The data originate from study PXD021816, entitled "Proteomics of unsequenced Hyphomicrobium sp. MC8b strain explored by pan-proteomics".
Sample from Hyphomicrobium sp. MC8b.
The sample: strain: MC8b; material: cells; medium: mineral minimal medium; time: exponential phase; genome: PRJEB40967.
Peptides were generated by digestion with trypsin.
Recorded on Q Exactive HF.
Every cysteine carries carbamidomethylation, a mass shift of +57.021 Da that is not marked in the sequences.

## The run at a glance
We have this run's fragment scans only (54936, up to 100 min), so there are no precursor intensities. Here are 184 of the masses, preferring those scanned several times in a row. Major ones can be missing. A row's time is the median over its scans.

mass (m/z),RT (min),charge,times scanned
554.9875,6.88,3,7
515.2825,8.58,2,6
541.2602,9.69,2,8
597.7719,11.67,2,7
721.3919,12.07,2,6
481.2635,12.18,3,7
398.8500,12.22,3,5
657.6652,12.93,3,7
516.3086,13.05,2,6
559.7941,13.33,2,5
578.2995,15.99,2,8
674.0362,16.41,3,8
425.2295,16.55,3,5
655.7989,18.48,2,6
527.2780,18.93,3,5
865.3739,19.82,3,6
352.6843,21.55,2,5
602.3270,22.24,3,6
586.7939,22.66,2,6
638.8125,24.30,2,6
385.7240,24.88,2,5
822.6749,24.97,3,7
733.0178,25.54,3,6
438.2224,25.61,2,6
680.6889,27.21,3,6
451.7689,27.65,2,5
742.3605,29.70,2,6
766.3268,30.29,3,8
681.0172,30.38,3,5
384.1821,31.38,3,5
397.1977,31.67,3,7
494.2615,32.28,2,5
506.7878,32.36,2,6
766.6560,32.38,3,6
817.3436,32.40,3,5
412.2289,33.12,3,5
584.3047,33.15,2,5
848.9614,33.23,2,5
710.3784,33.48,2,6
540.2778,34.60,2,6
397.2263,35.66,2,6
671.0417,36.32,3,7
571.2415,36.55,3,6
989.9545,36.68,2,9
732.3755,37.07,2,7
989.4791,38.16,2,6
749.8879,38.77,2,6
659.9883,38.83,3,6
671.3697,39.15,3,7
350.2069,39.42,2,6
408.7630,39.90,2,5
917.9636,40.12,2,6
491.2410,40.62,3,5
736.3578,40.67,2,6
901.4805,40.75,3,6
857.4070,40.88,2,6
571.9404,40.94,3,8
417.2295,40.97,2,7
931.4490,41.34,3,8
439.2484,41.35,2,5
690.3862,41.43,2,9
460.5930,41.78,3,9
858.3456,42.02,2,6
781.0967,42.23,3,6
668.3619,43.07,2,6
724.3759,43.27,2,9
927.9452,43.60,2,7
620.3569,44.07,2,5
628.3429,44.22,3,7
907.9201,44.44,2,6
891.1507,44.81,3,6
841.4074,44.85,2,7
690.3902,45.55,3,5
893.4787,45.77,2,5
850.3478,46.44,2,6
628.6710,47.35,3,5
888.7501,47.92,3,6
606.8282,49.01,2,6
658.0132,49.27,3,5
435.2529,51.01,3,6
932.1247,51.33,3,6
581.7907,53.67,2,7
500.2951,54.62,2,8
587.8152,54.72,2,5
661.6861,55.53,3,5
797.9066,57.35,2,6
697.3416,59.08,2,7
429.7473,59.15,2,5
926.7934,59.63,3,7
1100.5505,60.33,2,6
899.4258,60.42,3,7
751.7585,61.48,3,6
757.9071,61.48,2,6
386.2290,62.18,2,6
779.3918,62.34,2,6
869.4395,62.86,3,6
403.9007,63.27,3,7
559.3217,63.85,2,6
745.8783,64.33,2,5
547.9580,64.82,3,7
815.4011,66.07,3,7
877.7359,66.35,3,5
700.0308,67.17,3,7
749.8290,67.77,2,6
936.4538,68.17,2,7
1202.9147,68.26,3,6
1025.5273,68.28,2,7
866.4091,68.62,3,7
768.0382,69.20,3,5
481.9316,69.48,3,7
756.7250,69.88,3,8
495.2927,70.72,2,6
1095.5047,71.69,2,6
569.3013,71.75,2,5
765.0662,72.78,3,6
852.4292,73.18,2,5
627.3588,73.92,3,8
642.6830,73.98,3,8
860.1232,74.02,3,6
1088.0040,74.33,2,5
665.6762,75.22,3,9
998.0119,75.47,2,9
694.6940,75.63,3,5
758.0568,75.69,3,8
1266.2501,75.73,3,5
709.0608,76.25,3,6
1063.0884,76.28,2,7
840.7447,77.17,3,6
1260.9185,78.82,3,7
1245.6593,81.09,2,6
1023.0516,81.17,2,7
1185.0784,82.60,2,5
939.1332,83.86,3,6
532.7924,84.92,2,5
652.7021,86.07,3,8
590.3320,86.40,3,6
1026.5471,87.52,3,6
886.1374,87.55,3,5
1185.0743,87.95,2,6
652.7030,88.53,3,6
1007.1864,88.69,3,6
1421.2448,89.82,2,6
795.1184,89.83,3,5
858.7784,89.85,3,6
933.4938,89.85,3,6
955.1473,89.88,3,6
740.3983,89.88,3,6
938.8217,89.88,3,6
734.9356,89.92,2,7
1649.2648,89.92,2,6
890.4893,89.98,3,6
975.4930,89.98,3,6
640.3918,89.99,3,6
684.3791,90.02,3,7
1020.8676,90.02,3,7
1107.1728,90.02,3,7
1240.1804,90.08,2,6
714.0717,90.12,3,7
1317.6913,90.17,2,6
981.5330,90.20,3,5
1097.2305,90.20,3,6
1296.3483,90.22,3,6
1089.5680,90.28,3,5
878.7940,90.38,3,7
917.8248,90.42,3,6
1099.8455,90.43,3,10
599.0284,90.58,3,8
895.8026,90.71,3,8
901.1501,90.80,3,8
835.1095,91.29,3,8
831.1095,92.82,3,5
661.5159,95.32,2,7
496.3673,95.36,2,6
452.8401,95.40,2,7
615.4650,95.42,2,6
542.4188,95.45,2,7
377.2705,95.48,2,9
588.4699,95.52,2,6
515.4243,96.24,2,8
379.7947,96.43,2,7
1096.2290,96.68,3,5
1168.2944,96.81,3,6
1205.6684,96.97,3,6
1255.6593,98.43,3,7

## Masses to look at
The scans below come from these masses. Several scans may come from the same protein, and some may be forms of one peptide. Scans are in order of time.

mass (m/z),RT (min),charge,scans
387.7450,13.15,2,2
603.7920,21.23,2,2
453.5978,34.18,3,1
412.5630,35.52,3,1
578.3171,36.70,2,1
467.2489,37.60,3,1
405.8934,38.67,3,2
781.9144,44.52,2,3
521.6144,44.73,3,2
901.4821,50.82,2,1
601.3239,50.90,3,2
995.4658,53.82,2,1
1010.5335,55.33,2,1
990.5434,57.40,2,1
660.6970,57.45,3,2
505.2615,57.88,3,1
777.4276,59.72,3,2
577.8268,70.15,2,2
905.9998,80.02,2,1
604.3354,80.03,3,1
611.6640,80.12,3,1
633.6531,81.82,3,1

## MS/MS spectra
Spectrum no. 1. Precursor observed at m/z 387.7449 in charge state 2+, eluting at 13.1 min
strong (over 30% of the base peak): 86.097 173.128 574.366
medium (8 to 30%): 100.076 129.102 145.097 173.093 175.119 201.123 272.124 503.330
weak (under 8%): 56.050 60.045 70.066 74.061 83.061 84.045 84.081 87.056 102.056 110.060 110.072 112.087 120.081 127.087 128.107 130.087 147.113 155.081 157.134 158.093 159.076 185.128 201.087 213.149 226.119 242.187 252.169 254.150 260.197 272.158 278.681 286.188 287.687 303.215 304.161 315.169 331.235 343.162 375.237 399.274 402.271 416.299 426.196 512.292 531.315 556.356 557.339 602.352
Match: SLASLKR (confidence 0.85); anything else (confidence 0.15)
Assignments:
* 60.045 = a(1)
* 84.081 = imm K-NH3
* 86.097 = imm L/I
* 112.087 = imm R-NH3
* 157.134 = LA-CO internal
* 158.093 = y(1)-NH3
* 159.076 = AS internal
* 173.128 = a(2)
* 175.119 = y(1)
* 185.128 = LA internal
* 201.123 = b(2)
* 242.187 = LK internal
* 252.169 = y(4) 2+
* 254.150 = b(3)-H2O
* 272.158 = b(3)
* 278.681 = y(5)-H2O 2+
* 286.188 = y(2)-NH3
* 287.687 = y(5) 2+
* 303.215 = y(2)
* 399.274 = y(3)-NH3
* 416.299 = y(3)
* 503.330 = y(4)
* 556.356 = y(5)-H2O
* 557.339 = y(5)-NH3
* 574.366 = y(5)

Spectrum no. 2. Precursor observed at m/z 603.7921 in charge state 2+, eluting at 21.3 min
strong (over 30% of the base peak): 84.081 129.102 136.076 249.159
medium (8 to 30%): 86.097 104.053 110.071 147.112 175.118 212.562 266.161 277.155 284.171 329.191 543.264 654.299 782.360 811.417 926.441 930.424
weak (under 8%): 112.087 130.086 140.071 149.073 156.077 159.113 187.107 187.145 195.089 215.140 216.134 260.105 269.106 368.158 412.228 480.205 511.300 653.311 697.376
Match: YLMQQGAMHK (confidence 0.90)
Assignments:
* 84.081 = imm K-NH3
* 86.097 = imm L/I
* 104.053 = imm M
* 110.071 = imm H
* 129.102 = y(1)-H2O
* 130.086 = y(1)-NH3
* 136.076 = imm Y
* 147.112 = y(1)
* 249.159 = a(2)
* 260.105 = MQ internal
* 266.161 = y(2)-H2O
* 269.106 = MH internal
* 277.155 = b(2)
* 284.171 = y(2)
* 543.264 = y(5)
* 654.299 = y(6)-NH3
* 782.360 = y(7)-NH3
* 930.424 = y(8)

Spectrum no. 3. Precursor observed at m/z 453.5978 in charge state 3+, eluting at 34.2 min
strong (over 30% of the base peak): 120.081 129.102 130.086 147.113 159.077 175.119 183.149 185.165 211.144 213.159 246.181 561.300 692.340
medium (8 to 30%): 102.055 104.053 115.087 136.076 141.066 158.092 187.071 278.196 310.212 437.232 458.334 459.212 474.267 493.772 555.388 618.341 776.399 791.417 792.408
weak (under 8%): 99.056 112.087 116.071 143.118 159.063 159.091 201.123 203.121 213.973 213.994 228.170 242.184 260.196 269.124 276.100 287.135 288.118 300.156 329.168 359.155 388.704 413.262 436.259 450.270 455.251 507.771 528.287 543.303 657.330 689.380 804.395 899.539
Match: DAGRKEFPLVVK (confidence 0.99)
Assignments:
* 102.055 = imm E
* 112.087 = imm R-NH3
* 120.081 = imm F
* 129.102 = y(1)-H2O
* 130.086 = y(1)-NH3
* 147.113 = y(1)
* 159.077 = a(2)
* 187.071 = b(2)
* 228.170 = y(2)-H2O
* 246.181 = y(2)
* 278.196 = y(5) 2+
* 310.212 = PLV internal
* 329.168 = b(6) 2+
* 413.262 = AGRK internal
* 458.334 = y(4)
* 507.771 = b(9) 2+
* 528.287 = b(5)
* 555.388 = y(5)
* 657.330 = b(6)
* 776.399 = a(7)
* 804.395 = b(7)

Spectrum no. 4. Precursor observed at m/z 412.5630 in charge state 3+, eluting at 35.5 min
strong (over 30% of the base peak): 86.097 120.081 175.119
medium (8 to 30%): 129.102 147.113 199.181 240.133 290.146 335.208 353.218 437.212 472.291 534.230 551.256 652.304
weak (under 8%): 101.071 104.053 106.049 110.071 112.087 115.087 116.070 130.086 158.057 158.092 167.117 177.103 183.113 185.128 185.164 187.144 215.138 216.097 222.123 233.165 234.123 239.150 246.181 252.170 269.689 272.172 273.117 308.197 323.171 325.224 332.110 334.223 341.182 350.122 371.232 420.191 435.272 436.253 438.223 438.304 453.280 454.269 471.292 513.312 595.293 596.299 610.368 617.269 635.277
Match: QKLTITNFDR (confidence 0.99)
Assignments:
* 86.097 = imm L/I
* 101.071 = a(1)
* 112.087 = imm R-NH3
* 120.081 = b(2)-H2O 2+
* 158.092 = y(1)-NH3
* 175.119 = y(1)
* 187.144 = LT-CO internal
* 215.138 = LT internal
* 216.097 = TN internal
* 239.150 = b(2)-H2O
* 240.133 = b(2)-NH3
* 273.117 = y(2)-NH3
* 290.146 = y(2)
* 353.218 = b(3)-NH3
* 420.191 = y(3)-NH3
* 437.212 = y(3)
* 453.280 = b(4)-H2O
* 454.269 = b(4)-NH3
* 471.292 = b(4)
* 534.230 = y(4)-NH3
* 551.256 = y(4)
* 635.277 = y(5)-NH3
* 652.304 = y(5)

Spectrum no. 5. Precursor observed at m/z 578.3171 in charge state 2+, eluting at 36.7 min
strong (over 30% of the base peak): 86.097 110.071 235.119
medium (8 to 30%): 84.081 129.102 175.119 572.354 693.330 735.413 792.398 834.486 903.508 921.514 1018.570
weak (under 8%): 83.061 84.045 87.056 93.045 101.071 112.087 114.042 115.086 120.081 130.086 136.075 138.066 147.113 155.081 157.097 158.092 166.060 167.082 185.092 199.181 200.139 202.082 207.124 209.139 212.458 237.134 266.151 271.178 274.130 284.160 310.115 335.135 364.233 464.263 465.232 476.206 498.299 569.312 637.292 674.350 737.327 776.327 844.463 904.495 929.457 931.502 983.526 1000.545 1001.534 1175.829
Match: HPSVYGNLLR (confidence 0.99)
Assignments:
* 86.097 = imm L/I
* 87.056 = imm N
* 110.071 = imm H
* 112.087 = imm R-NH3
* 136.075 = imm Y
* 157.097 = PS-CO internal
* 158.092 = y(1)-NH3
* 167.082 = PS-H2O internal
* 175.119 = y(1)
* 185.092 = PS internal
* 207.124 = a(2)
* 235.119 = b(2)
* 266.151 = PSV-H2O internal
* 271.178 = y(2)-NH3
* 284.160 = PSV internal
* 335.135 = YGN internal
* 498.299 = y(4)-NH3
* 569.312 = prec-H2O 2+
* 572.354 = y(5)
* 735.413 = y(6)
* 737.327 = b(7)-H2O
* 834.486 = y(7)
* 903.508 = y(8)-H2O
* 904.495 = y(8)-NH3
* 921.514 = y(8)
* 1000.545 = y(9)-H2O
* 1001.534 = y(9)-NH3
* 1018.570 = y(9)

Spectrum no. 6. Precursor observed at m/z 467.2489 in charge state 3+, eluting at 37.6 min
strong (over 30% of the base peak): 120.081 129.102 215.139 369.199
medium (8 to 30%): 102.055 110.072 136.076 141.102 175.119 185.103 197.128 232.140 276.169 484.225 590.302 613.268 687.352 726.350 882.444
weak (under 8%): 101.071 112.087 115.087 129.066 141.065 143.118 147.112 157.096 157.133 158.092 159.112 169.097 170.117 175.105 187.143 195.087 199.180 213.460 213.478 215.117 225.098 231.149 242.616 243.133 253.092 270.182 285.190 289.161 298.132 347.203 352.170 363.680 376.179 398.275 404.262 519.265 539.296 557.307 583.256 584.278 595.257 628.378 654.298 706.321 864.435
Match: none found

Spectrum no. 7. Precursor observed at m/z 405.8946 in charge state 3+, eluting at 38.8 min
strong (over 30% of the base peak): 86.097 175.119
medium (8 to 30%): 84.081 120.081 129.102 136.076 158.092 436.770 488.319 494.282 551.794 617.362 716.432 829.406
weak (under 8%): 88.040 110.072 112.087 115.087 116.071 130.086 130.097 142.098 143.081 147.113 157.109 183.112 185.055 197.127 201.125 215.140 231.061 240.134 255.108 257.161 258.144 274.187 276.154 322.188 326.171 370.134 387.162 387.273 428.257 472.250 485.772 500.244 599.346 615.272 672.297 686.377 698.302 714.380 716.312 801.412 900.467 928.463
Match: IDDRVE(+14.02)SLVR (confidence 0.25); anything else (confidence 0.75)
Assignments:
* 86.097 = imm L/I
* 88.040 = imm D
* 112.087 = imm R-NH3
* 157.109 = y(1)-H2O
* 158.092 = y(1)-NH3
* 175.119 = y(1)
* 201.125 = a(2)
* 231.061 = DD internal
* 257.161 = y(2)-NH3
* 274.187 = y(2)
* 387.162 = DDR internal
* 387.273 = y(3)
* 428.257 = y(7)-NH3 2+
* 436.770 = y(7) 2+
* 472.250 = a(4)
* 485.772 = y(8)-NH3 2+
* 494.282 = y(8) 2+
* 500.244 = b(4)
* 551.794 = y(9) 2+
* 599.346 = y(5)-H2O
* 617.362 = y(5)
* 716.432 = y(6)
* 801.412 = a(7)
* 829.406 = b(7)

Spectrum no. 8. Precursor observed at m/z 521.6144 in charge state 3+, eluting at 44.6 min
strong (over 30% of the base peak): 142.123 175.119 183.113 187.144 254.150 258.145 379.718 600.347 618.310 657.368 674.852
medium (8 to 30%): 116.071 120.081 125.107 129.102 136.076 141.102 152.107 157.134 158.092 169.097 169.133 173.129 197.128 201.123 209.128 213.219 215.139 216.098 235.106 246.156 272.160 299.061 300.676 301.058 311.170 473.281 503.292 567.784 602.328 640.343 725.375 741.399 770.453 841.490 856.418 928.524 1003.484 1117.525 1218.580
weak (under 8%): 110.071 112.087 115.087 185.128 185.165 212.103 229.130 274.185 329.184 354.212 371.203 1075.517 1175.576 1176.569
Match: LTITNFDREAQVR (confidence 0.99)
Assignments:
* 112.087 = imm R-NH3
* 120.081 = imm F
* 158.092 = y(1)-NH3
* 175.119 = y(1)
* 187.144 = a(2)
* 197.128 = b(2)-H2O
* 215.139 = b(2)
* 274.185 = y(2)
* 311.170 = ITN-H2O internal
* 329.184 = ITN internal
* 371.203 = y(6)-NH3 2+
* 379.718 = y(6) 2+
* 473.281 = y(4)
* 567.784 = y(9) 2+
* 602.328 = y(5)
* 618.310 = y(10) 2+
* 674.852 = y(11) 2+
* 725.375 = y(12) 2+
* 741.399 = y(6)-NH3
* 856.418 = y(7)-NH3
* 1003.484 = y(8)-NH3
* 1117.525 = y(9)-NH3
* 1218.580 = y(10)-NH3
Likely also present: LSALGPGGLTR (2+), giving b(2) 201.123, b(3) 272.160, y(5) 503.292, y(6) 600.347, y(7) 657.368, y(8) 770.453, y(9) 841.490, y(10) 928.524

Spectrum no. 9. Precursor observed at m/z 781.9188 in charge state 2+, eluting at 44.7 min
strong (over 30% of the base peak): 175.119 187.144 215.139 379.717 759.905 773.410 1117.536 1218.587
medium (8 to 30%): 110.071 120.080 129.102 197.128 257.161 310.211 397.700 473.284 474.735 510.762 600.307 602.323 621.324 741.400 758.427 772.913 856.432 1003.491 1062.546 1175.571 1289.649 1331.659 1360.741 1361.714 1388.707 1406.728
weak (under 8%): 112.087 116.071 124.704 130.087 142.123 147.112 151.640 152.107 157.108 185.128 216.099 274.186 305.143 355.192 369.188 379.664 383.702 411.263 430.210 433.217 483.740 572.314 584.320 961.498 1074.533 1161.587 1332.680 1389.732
Same neutral mass as scan 8, at another charge and at about the same time. The peaks in common include that scan's b(2), y(1), y(2), y(4), y(5) and y(6) 2+.
Match: LTITNFDREAQVR (confidence 0.99)
Assignments:
* 112.087 = imm R-NH3
* 120.080 = imm F
* 157.108 = y(1)-H2O
* 175.119 = y(1)
* 187.144 = a(2)
* 197.128 = b(2)-H2O
* 215.139 = b(2)
* 216.099 = TN internal
* 257.161 = y(2)-NH3
* 274.186 = y(2)
* 310.211 = b(3)-H2O
* 379.717 = y(6) 2+
* 411.263 = b(4)-H2O
* 473.284 = y(4)
* 510.762 = y(8) 2+
* 584.320 = y(5)-H2O
* 602.323 = y(5)
* 741.400 = y(6)-NH3
* 758.427 = y(6)
* 772.913 = prec-H2O 2+
* 773.410 = prec-NH3 2+
* 856.432 = y(7)-NH3
* 961.498 = b(8)
* 1003.491 = y(8)-NH3
* 1117.536 = y(9)-NH3
* 1161.587 = b(10)
* 1218.587 = y(10)-NH3
* 1289.649 = b(11)
* 1331.659 = y(11)-NH3
* 1388.707 = b(12)

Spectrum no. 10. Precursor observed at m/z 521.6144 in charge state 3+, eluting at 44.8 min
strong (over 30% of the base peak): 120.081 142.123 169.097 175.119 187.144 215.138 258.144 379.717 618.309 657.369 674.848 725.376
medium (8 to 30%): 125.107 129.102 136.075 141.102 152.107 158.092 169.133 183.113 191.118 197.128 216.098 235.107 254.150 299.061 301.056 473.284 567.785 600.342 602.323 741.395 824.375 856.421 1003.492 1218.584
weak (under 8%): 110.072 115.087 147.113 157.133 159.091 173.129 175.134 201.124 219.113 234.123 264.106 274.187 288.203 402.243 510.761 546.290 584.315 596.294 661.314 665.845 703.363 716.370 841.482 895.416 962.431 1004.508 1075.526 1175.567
Same precursor as scan 8 and at about the same time. Shared peaks include scan 8's y(2), y(4), y(5), y(6) 2+, y(9) 2+, y(10) 2+, y(11) 2+ and y(12) 2+.
Match: LTITNFDREAQVR (confidence 0.99)
Assignments:
* 120.081 = imm F
* 158.092 = y(1)-NH3
* 175.119 = y(1)
* 187.144 = a(2)
* 197.128 = b(2)-H2O
* 215.138 = b(2)
* 216.098 = TN internal
* 274.187 = y(2)
* 379.717 = y(6) 2+
* 402.243 = y(3)
* 473.284 = y(4)
* 510.761 = y(8) 2+
* 567.785 = y(9) 2+
* 584.315 = y(5)-H2O
* 602.323 = y(5)
* 618.309 = y(10) 2+
* 665.845 = y(11)-H2O 2+
* 674.848 = y(11) 2+
* 716.370 = y(12)-H2O 2+
* 725.376 = y(12) 2+
* 741.395 = y(6)-NH3
* 856.421 = y(7)-NH3
* 1003.492 = y(8)-NH3
* 1218.584 = y(10)-NH3

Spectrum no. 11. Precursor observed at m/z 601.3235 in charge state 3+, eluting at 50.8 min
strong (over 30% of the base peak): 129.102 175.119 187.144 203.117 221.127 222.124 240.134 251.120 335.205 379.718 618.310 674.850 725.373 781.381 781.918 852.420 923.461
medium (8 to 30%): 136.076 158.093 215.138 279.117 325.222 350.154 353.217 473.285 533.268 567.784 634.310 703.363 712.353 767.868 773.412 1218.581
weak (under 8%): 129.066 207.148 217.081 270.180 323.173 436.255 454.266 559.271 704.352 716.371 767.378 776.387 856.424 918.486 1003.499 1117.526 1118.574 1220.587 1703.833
Against scan 9, the neutral mass is about 239.13 Da heavier. Recurring here: scan 9's y(1), y(4) and y(6) 2+. Shifted by that mass: scan 9's b(2) to 454.266 (b(4) here).
Match: (-17.03)-QKLTITNFDREAQVR (confidence 0.99)
Assignments:
* 158.093 = y(1)-NH3
* 175.119 = y(1)
* 187.144 = LT-CO internal
* 215.138 = LT internal
* 222.124 = b(2)-H2O
* 240.134 = b(2)
* 325.222 = a(3)
* 335.205 = b(3)-H2O
* 353.217 = b(3)
* 379.718 = y(6) 2+
* 436.255 = b(4)-H2O
* 454.266 = b(4)
* 473.285 = y(4)
* 559.271 = y(9)-NH3 2+
* 567.784 = y(9) 2+
* 618.310 = y(10) 2+
* 674.850 = y(11) 2+
* 716.371 = y(12)-H2O 2+
* 725.373 = y(12) 2+
* 773.412 = y(13)-NH3 2+
* 781.918 = y(13) 2+
* 856.424 = y(7)-NH3
* 1003.499 = y(8)-NH3
* 1117.526 = y(9)-NH3
* 1218.581 = y(10)-NH3

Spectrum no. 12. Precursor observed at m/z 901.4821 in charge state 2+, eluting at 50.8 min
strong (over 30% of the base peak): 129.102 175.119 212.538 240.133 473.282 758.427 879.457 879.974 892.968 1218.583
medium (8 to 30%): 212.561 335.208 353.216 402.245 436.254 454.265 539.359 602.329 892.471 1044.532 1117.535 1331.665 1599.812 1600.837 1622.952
The same neutral mass as scan 11, at another charge and at about the same time. Recurring here: that scan's b(2), b(3), b(4), y(1) and y(4).
Match: (-17.03)-QKLTITNFDREAQVR (confidence 0.99)
Assignments:
* 175.119 = y(1)
* 240.133 = b(2)
* 335.208 = b(3)-H2O
* 353.216 = b(3)
* 402.245 = y(3)
* 436.254 = b(4)-H2O
* 454.265 = b(4)
* 473.282 = y(4)
* 602.329 = y(5)
* 758.427 = y(6)
* 892.471 = prec-H2O 2+
* 892.968 = prec-NH3 2+
* 1044.532 = b(9)
* 1117.535 = y(9)-NH3
* 1218.583 = y(10)-NH3
* 1331.665 = y(11)-NH3

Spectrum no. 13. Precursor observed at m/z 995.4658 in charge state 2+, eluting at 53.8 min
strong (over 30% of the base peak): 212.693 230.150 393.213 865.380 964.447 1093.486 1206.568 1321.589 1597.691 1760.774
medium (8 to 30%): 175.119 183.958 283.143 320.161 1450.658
Match: TKYFEDLEVGQEASMSR (confidence 0.99)
Assignments:
* 175.119 = y(1)
* 230.150 = b(2)
* 393.213 = b(3)
* 865.380 = y(8)
* 964.447 = y(9)
* 1093.486 = y(10)
* 1206.568 = y(11)
* 1321.589 = y(12)
* 1450.658 = y(13)
* 1597.691 = y(14)
* 1760.774 = y(15)

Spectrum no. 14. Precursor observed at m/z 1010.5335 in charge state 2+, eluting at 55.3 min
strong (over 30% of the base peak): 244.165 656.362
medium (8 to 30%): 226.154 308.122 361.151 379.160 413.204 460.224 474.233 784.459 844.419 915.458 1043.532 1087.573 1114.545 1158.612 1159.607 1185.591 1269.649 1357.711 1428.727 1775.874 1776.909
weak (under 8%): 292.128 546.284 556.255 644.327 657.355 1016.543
Match: no peptide assigned

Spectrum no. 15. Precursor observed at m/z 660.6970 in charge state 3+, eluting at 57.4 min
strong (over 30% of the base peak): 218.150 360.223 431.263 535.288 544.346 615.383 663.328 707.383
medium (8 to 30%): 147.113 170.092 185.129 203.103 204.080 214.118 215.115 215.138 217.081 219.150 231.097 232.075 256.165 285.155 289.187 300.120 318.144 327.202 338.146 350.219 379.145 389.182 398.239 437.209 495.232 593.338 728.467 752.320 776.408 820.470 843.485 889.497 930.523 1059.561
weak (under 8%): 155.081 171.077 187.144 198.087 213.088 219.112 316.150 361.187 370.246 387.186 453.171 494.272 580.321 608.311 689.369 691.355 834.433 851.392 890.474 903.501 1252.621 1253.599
Match: LVHSGVGGITESDIALAAAAK (confidence 0.99)
Assignments:
* 147.113 = y(1)
* 185.129 = IA internal
* 187.144 = IT-CO internal
* 203.103 = TE-CO internal
* 213.088 = TE-H2O internal
* 214.118 = GVG internal
* 215.138 = IT internal
* 217.081 = ES internal
* 218.150 = y(2)
* 231.097 = TE internal
* 256.165 = ALA internal
* 285.155 = AAAA internal
* 289.187 = y(3)
* 316.150 = SDI internal
* 327.202 = VGGI internal
* 350.219 = b(3)
* 360.223 = y(4)
* 387.186 = SDIA internal
* 431.263 = y(5)
* 494.272 = b(5)
* 544.346 = y(6)
* 593.338 = b(6)
* 615.383 = y(7)
* 689.369 = b(8)-H2O
* 707.383 = b(8)
* 728.467 = y(8)
* 820.470 = b(9)
* 843.485 = y(9)
* 903.501 = b(10)-H2O
* 930.523 = y(10)
* 1059.561 = y(11)
* 1252.621 = b(13)

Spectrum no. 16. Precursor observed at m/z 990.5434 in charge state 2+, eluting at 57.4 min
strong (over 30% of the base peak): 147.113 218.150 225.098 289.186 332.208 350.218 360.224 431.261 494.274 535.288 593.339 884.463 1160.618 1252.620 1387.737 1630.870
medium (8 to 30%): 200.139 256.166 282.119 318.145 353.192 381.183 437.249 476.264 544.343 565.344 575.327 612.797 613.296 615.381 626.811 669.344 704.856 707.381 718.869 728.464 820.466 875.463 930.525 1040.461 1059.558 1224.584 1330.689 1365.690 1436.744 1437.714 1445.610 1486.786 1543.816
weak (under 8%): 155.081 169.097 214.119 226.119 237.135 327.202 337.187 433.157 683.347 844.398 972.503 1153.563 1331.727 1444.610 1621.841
The same neutral mass as scan 15, in a different charge state and at about the same time. The peaks in common include that scan's y(3), y(4), y(5), y(6), y(7), y(8), y(10) and y(11).
Match: LVHSGVGGITESDIALAAAAK (confidence 0.99)
Assignments:
* 147.113 = y(1)
* 200.139 = y(2)-H2O
* 214.119 = GVG internal
* 218.150 = y(2)
* 225.098 = HS internal
* 237.135 = VH internal
* 256.166 = ALA internal
* 282.119 = HSG internal
* 289.186 = y(3)
* 327.202 = VGGI internal
* 332.208 = b(3)-H2O
* 350.218 = b(3)
* 360.224 = y(4)
* 431.261 = y(5)
* 433.157 = TESD internal
* 437.249 = b(4)
* 476.264 = b(5)-H2O
* 494.274 = b(5)
* 544.343 = y(6)
* 565.344 = a(6)
* 575.327 = b(6)-H2O
* 593.339 = b(6)
* 615.381 = y(7)
* 626.811 = b(13) 2+
* 683.347 = b(14) 2+
* 707.381 = b(8)
* 718.869 = b(15) 2+
* 728.464 = y(8)
* 820.466 = b(9)
* 875.463 = y(19)-H2O 2+
* 884.463 = y(19) 2+
* 930.525 = y(10)
* 1059.558 = y(11)
* 1160.618 = y(12)
* 1252.620 = b(13)
* 1365.690 = b(14)
* 1387.737 = y(15)
* 1436.744 = b(15)
* 1543.816 = y(17)
* 1630.870 = y(18)

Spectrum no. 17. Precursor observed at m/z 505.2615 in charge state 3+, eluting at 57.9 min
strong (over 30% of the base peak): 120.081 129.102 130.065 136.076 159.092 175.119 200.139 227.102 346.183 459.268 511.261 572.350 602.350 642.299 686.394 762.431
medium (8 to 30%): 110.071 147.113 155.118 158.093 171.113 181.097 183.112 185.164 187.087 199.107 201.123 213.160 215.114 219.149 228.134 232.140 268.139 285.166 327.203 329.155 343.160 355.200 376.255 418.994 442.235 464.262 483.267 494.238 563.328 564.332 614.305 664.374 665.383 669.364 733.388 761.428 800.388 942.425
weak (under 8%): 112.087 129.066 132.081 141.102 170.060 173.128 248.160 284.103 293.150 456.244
Match: QRPEMWNLLNGR (confidence 0.99)
Assignments:
* 112.087 = imm R-NH3
* 158.093 = y(1)-NH3
* 159.092 = imm W
* 175.119 = y(1)
* 215.114 = y(2)-NH3
* 232.140 = y(2)
* 268.139 = b(2)-NH3
* 285.166 = b(2)
* 329.155 = y(3)-NH3
* 346.183 = y(3)
* 459.268 = y(4)
* 483.267 = a(4)
* 494.238 = b(4)-NH3
* 511.261 = b(4)
* 572.350 = y(5)
* 614.305 = a(5)
* 642.299 = b(5)
* 669.364 = y(6)-NH3
* 686.394 = y(6)
* 942.425 = b(7)
Likely also present: FVPTVFAAR (2+), giving y(4) 464.262, y(5) 563.328, y(6) 664.374, y(7) 761.428

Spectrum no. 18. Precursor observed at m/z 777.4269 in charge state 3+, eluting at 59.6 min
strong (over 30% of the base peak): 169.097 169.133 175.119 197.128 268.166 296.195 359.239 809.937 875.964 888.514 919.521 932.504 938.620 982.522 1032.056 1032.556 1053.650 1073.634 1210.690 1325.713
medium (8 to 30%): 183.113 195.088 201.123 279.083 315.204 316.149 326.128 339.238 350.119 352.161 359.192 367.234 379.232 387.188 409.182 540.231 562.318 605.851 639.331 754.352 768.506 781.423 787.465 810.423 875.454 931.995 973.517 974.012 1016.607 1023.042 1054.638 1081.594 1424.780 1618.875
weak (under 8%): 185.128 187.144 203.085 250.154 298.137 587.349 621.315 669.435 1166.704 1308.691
Match: APVVTIMGHVDHGKTSLLDAIR (confidence 0.99)
Assignments:
* 169.097 = b(2)
* 169.133 = PV-CO internal
* 175.119 = y(1)
* 183.113 = VT-H2O internal
* 185.128 = AI internal
* 195.088 = GH internal
* 197.128 = PV internal
* 201.123 = VT internal
* 250.154 = b(3)-H2O
* 268.166 = b(3)
* 296.195 = PVV internal
* 326.128 = MGH internal
* 339.238 = a(4)
* 352.161 = HVD internal
* 359.239 = y(3)
* 367.234 = b(4)
* 409.182 = GHVD internal
* 587.349 = y(5)
* 605.851 = y(11) 2+
* 781.423 = y(14) 2+
* 787.465 = y(7)
* 809.937 = y(15) 2+
* 875.454 = y(16) 2+
* 875.964 = y(16) 2+ M+1
* 888.514 = y(8)
* 931.995 = y(17) 2+
* 932.504 = y(17) 2+ M+1
* 973.517 = y(18)-H2O 2+
* 974.012 = y(18)-NH3 2+
* 982.522 = y(18) 2+
* 1016.607 = y(9)
* 1023.042 = y(19)-H2O 2+
* 1032.056 = y(19) 2+
* 1032.556 = y(19) 2+ M+1
* 1073.634 = y(10)
* 1081.594 = y(20) 2+
* 1210.690 = y(11)
* 1308.691 = y(12)-NH3
* 1325.713 = y(12)
* 1424.780 = y(13)
* 1618.875 = y(15)

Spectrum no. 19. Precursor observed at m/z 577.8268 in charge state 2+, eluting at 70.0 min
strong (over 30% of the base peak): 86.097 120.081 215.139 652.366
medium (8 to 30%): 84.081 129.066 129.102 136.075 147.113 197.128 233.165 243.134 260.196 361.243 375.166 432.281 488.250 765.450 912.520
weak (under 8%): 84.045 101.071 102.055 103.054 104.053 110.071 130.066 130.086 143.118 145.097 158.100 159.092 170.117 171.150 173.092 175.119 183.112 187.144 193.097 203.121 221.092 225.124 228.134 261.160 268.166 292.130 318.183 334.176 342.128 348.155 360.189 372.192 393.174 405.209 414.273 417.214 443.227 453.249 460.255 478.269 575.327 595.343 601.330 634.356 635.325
Match: EIFLGYATIK (confidence 0.99)
Assignments:
* 84.045 = imm E-H2O
* 84.081 = imm K-NH3
* 86.097 = imm L/I
* 102.055 = a(1)
* 120.081 = imm F
* 129.102 = y(1)-H2O
* 130.086 = y(1)-NH3
* 136.075 = imm Y
* 145.097 = AT-CO internal
* 147.113 = y(1)
* 173.092 = AT internal
* 193.097 = GY-CO internal
* 215.139 = a(2)
* 221.092 = GY internal
* 225.124 = b(2)-H2O
* 233.165 = IF-CO internal
* 243.134 = b(2)
* 260.196 = y(2)
* 261.160 = IF internal
* 292.130 = GYA internal
* 318.183 = FLG internal
* 334.176 = LGY internal
* 361.243 = y(3)
* 372.192 = b(3)-H2O
* 393.174 = GYAT internal
* 405.209 = LGYA internal
* 414.273 = y(4)-H2O
* 432.281 = y(4)
* 595.343 = y(5)
* 634.356 = y(6)-H2O
* 652.366 = y(6)
* 765.450 = y(7)
* 912.520 = y(8)

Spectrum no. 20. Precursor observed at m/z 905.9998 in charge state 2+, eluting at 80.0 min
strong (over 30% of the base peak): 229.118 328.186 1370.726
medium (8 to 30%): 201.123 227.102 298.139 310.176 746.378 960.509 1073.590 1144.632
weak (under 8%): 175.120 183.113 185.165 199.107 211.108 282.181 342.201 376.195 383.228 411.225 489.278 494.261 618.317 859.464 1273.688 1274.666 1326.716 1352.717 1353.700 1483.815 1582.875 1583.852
Match: EVVIPEAITIQELSNR (confidence 0.99)
Assignments:
* 175.120 = y(1)
* 199.107 = PE-CO internal
* 201.123 = a(2)
* 211.108 = b(2)-H2O
* 227.102 = PE internal
* 229.118 = b(2)
* 298.139 = PEA internal
* 310.176 = b(3)-H2O
* 328.186 = b(3)
* 376.195 = y(3)
* 411.225 = IPEA internal
* 489.278 = y(4)
* 618.317 = y(5)
* 746.378 = y(6)
* 859.464 = y(7)
* 960.509 = y(8)
* 1073.590 = y(9)
* 1144.632 = y(10)
* 1273.688 = y(11)
* 1352.717 = y(12)-H2O
* 1353.700 = y(12)-NH3
* 1370.726 = y(12)
* 1483.815 = y(13)
* 1582.875 = y(14)

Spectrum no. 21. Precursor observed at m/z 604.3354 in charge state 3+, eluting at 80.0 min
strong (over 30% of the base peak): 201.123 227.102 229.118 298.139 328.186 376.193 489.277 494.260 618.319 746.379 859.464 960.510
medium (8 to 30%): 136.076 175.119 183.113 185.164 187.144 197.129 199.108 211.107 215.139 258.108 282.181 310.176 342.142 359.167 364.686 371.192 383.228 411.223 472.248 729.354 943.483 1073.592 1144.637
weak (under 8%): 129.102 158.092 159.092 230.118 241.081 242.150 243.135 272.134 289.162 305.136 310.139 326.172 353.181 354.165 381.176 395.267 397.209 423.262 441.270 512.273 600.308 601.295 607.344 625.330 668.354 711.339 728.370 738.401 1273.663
Same neutral mass as scan 20, in a different charge state and at about the same time. Shared peaks include that scan's y(4), y(5), y(6), y(7), y(8), y(9), y(10) and y(11).
Match: EVVIPEAITIQELSNR (confidence 0.99)
Assignments:
* 158.092 = y(1)-NH3
* 175.119 = y(1)
* 187.144 = IT-CO internal
* 197.129 = IT-H2O internal
* 199.108 = PE-CO internal
* 201.123 = a(2)
* 211.107 = b(2)-H2O
* 215.139 = IT internal
* 227.102 = PE internal
* 229.118 = b(2)
* 242.150 = IQ internal
* 243.135 = EL internal
* 258.108 = QE internal
* 272.134 = y(2)-NH3
* 289.162 = y(2)
* 298.139 = PEA internal
* 310.176 = b(3)-H2O
* 328.186 = b(3)
* 353.181 = IQE-H2O internal
* 359.167 = y(3)-NH3
* 364.686 = y(6)-H2O 2+
* 371.192 = IQE internal
* 376.193 = y(3)
* 411.223 = IPEA internal
* 423.262 = b(4)-H2O
* 441.270 = b(4)
* 472.248 = y(4)-NH3
* 489.277 = y(4)
* 512.273 = PEAIT internal
* 600.308 = y(5)-H2O
* 601.295 = y(5)-NH3
* 618.319 = y(5)
* 728.370 = y(6)-H2O
* 729.354 = y(6)-NH3
* 738.401 = b(7)
* 746.379 = y(6)
* 859.464 = y(7)
* 943.483 = y(8)-NH3
* 960.510 = y(8)
* 1073.592 = y(9)
* 1144.637 = y(10)
* 1273.663 = y(11)

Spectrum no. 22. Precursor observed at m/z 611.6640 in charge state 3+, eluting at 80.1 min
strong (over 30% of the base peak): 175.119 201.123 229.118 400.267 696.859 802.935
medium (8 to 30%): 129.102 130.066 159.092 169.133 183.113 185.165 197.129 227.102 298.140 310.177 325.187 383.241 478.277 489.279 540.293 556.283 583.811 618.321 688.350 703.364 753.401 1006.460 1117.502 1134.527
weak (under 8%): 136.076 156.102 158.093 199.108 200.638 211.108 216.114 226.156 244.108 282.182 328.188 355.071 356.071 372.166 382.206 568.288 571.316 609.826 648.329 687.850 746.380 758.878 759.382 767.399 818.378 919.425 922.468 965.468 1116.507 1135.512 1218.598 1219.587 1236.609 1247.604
Relative to scan 20, this peptide measures about 21.99 Da heavier. The peaks in common include that scan's b(2), b(3), y(1), y(4), y(5) and y(6).
Match: EVVIPEAITIQELSNR + a sodium ion in place of a proton (+21.982 Da) (site open) (confidence 0.90)
Assignments:
* 158.093 = y(1)-NH3
* 175.119 = y(1)
* 201.123 = a(2)
* 211.108 = b(2)-H2O
* 229.118 = b(2)
* 310.177 = b(3)-H2O
* 328.188 = b(3)
* 489.279 = y(4)
* 618.321 = y(5)
* 648.329 = y(11) 2+
* 687.850 = y(12)-H2O 2+
* 688.350 = y(12)-NH3 2+
* 696.859 = y(12) 2+
* 746.380 = y(6)
* 753.401 = y(13) 2+
* 802.935 = y(14) 2+

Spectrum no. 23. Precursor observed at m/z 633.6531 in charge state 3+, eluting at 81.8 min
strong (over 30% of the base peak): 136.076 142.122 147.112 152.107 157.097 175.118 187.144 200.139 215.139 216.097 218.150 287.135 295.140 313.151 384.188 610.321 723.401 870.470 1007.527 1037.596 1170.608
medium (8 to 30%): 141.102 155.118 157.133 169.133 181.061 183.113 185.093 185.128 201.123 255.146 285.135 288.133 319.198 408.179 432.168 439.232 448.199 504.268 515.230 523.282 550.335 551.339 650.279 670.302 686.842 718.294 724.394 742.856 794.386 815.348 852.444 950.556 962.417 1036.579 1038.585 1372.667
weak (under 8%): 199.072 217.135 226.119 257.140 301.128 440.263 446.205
Match: LTPSQAMYHFLSGFTAK (confidence 0.99)
Assignments:
* 136.076 = imm Y
* 147.112 = y(1)
* 157.097 = PS-CO internal
* 185.093 = PS internal
* 187.144 = a(2)
* 200.139 = y(2)-H2O
* 201.123 = y(2)-NH3
* 215.139 = b(2)
* 216.097 = SQ internal
* 218.150 = y(2)
* 257.140 = HF-CO internal
* 285.135 = HF internal
* 287.135 = SQA internal
* 295.140 = PSQ-H2O internal
* 301.128 = YH internal
* 313.151 = PSQ internal
* 319.198 = y(3)
* 384.188 = PSQA internal
* 432.168 = MYH internal
* 448.199 = YHF internal
* 504.268 = y(9) 2+
* 515.230 = PSQAM internal
* 523.282 = y(5)
* 610.321 = y(6)
* 686.842 = y(12) 2+
* 723.401 = y(7)
* 794.386 = y(14) 2+
* 870.470 = y(8)
* 1007.527 = y(9)
* 1170.608 = y(10)
* 1372.667 = y(12)

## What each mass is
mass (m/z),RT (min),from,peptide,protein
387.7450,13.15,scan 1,SLASLKR,infB
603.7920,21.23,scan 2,YLMQQGAMHK,infB
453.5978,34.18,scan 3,DAGRKEFPLVVK,a variant or close relative of infB
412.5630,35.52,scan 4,QKLTITNFDR,infB
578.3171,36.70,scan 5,HPSVYGNLLR,a variant or close relative of pckA
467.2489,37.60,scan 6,unknown,-
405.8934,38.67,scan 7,IDDRVE(+14.02)SLVR (only a guess),"MaoC domain-containing protein dehydratase (N0B7M1), if the peptide is right"
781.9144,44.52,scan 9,LTITNFDREAQVR,infB
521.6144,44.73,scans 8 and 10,LTITNFDREAQVR,infB
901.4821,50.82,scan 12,(-17.03)-QKLTITNFDREAQVR,infB
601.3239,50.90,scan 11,(-17.03)-QKLTITNFDREAQVR,infB
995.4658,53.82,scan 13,TKYFEDLEVGQEASMSR,MaoC domain-containing protein dehydratase (N0B7M1)
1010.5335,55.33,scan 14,unknown,-
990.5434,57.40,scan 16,LVHSGVGGITESDIALAAAAK,a variant or close relative of infB
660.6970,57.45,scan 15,LVHSGVGGITESDIALAAAAK,a variant or close relative of infB
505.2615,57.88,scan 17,QRPEMWNLLNGR,-
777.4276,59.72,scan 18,APVVTIMGHVDHGKTSLLDAIR,infB
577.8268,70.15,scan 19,EIFLGYATIK,a variant or close relative of infB
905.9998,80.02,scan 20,EVVIPEAITIQELSNR,infB
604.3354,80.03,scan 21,EVVIPEAITIQELSNR,infB
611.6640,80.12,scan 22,EVVIPEAITIQELSNR with a sodium ion in place of a proton (+21.982 Da) (unlocalised),infB
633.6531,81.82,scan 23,LTPSQAMYHFLSGFTAK,pckA

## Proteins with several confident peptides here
- Scans 1, 2, 3, 4, 8, 9, 10, 11, 12, 15, 16, 18, 19, 20, 21 and 22: 10 peptides of Translation initiation factor IF-2 (infB, N0B8Q3, Hyphomicrobium denitrificans) or of its close relatives.
- Scans 5 and 23: 2 peptides of Phosphoenolpyruvate carboxykinase (ATP) (pckA, A0A1I7MV68, Hyphomicrobium facile) or of its close relatives.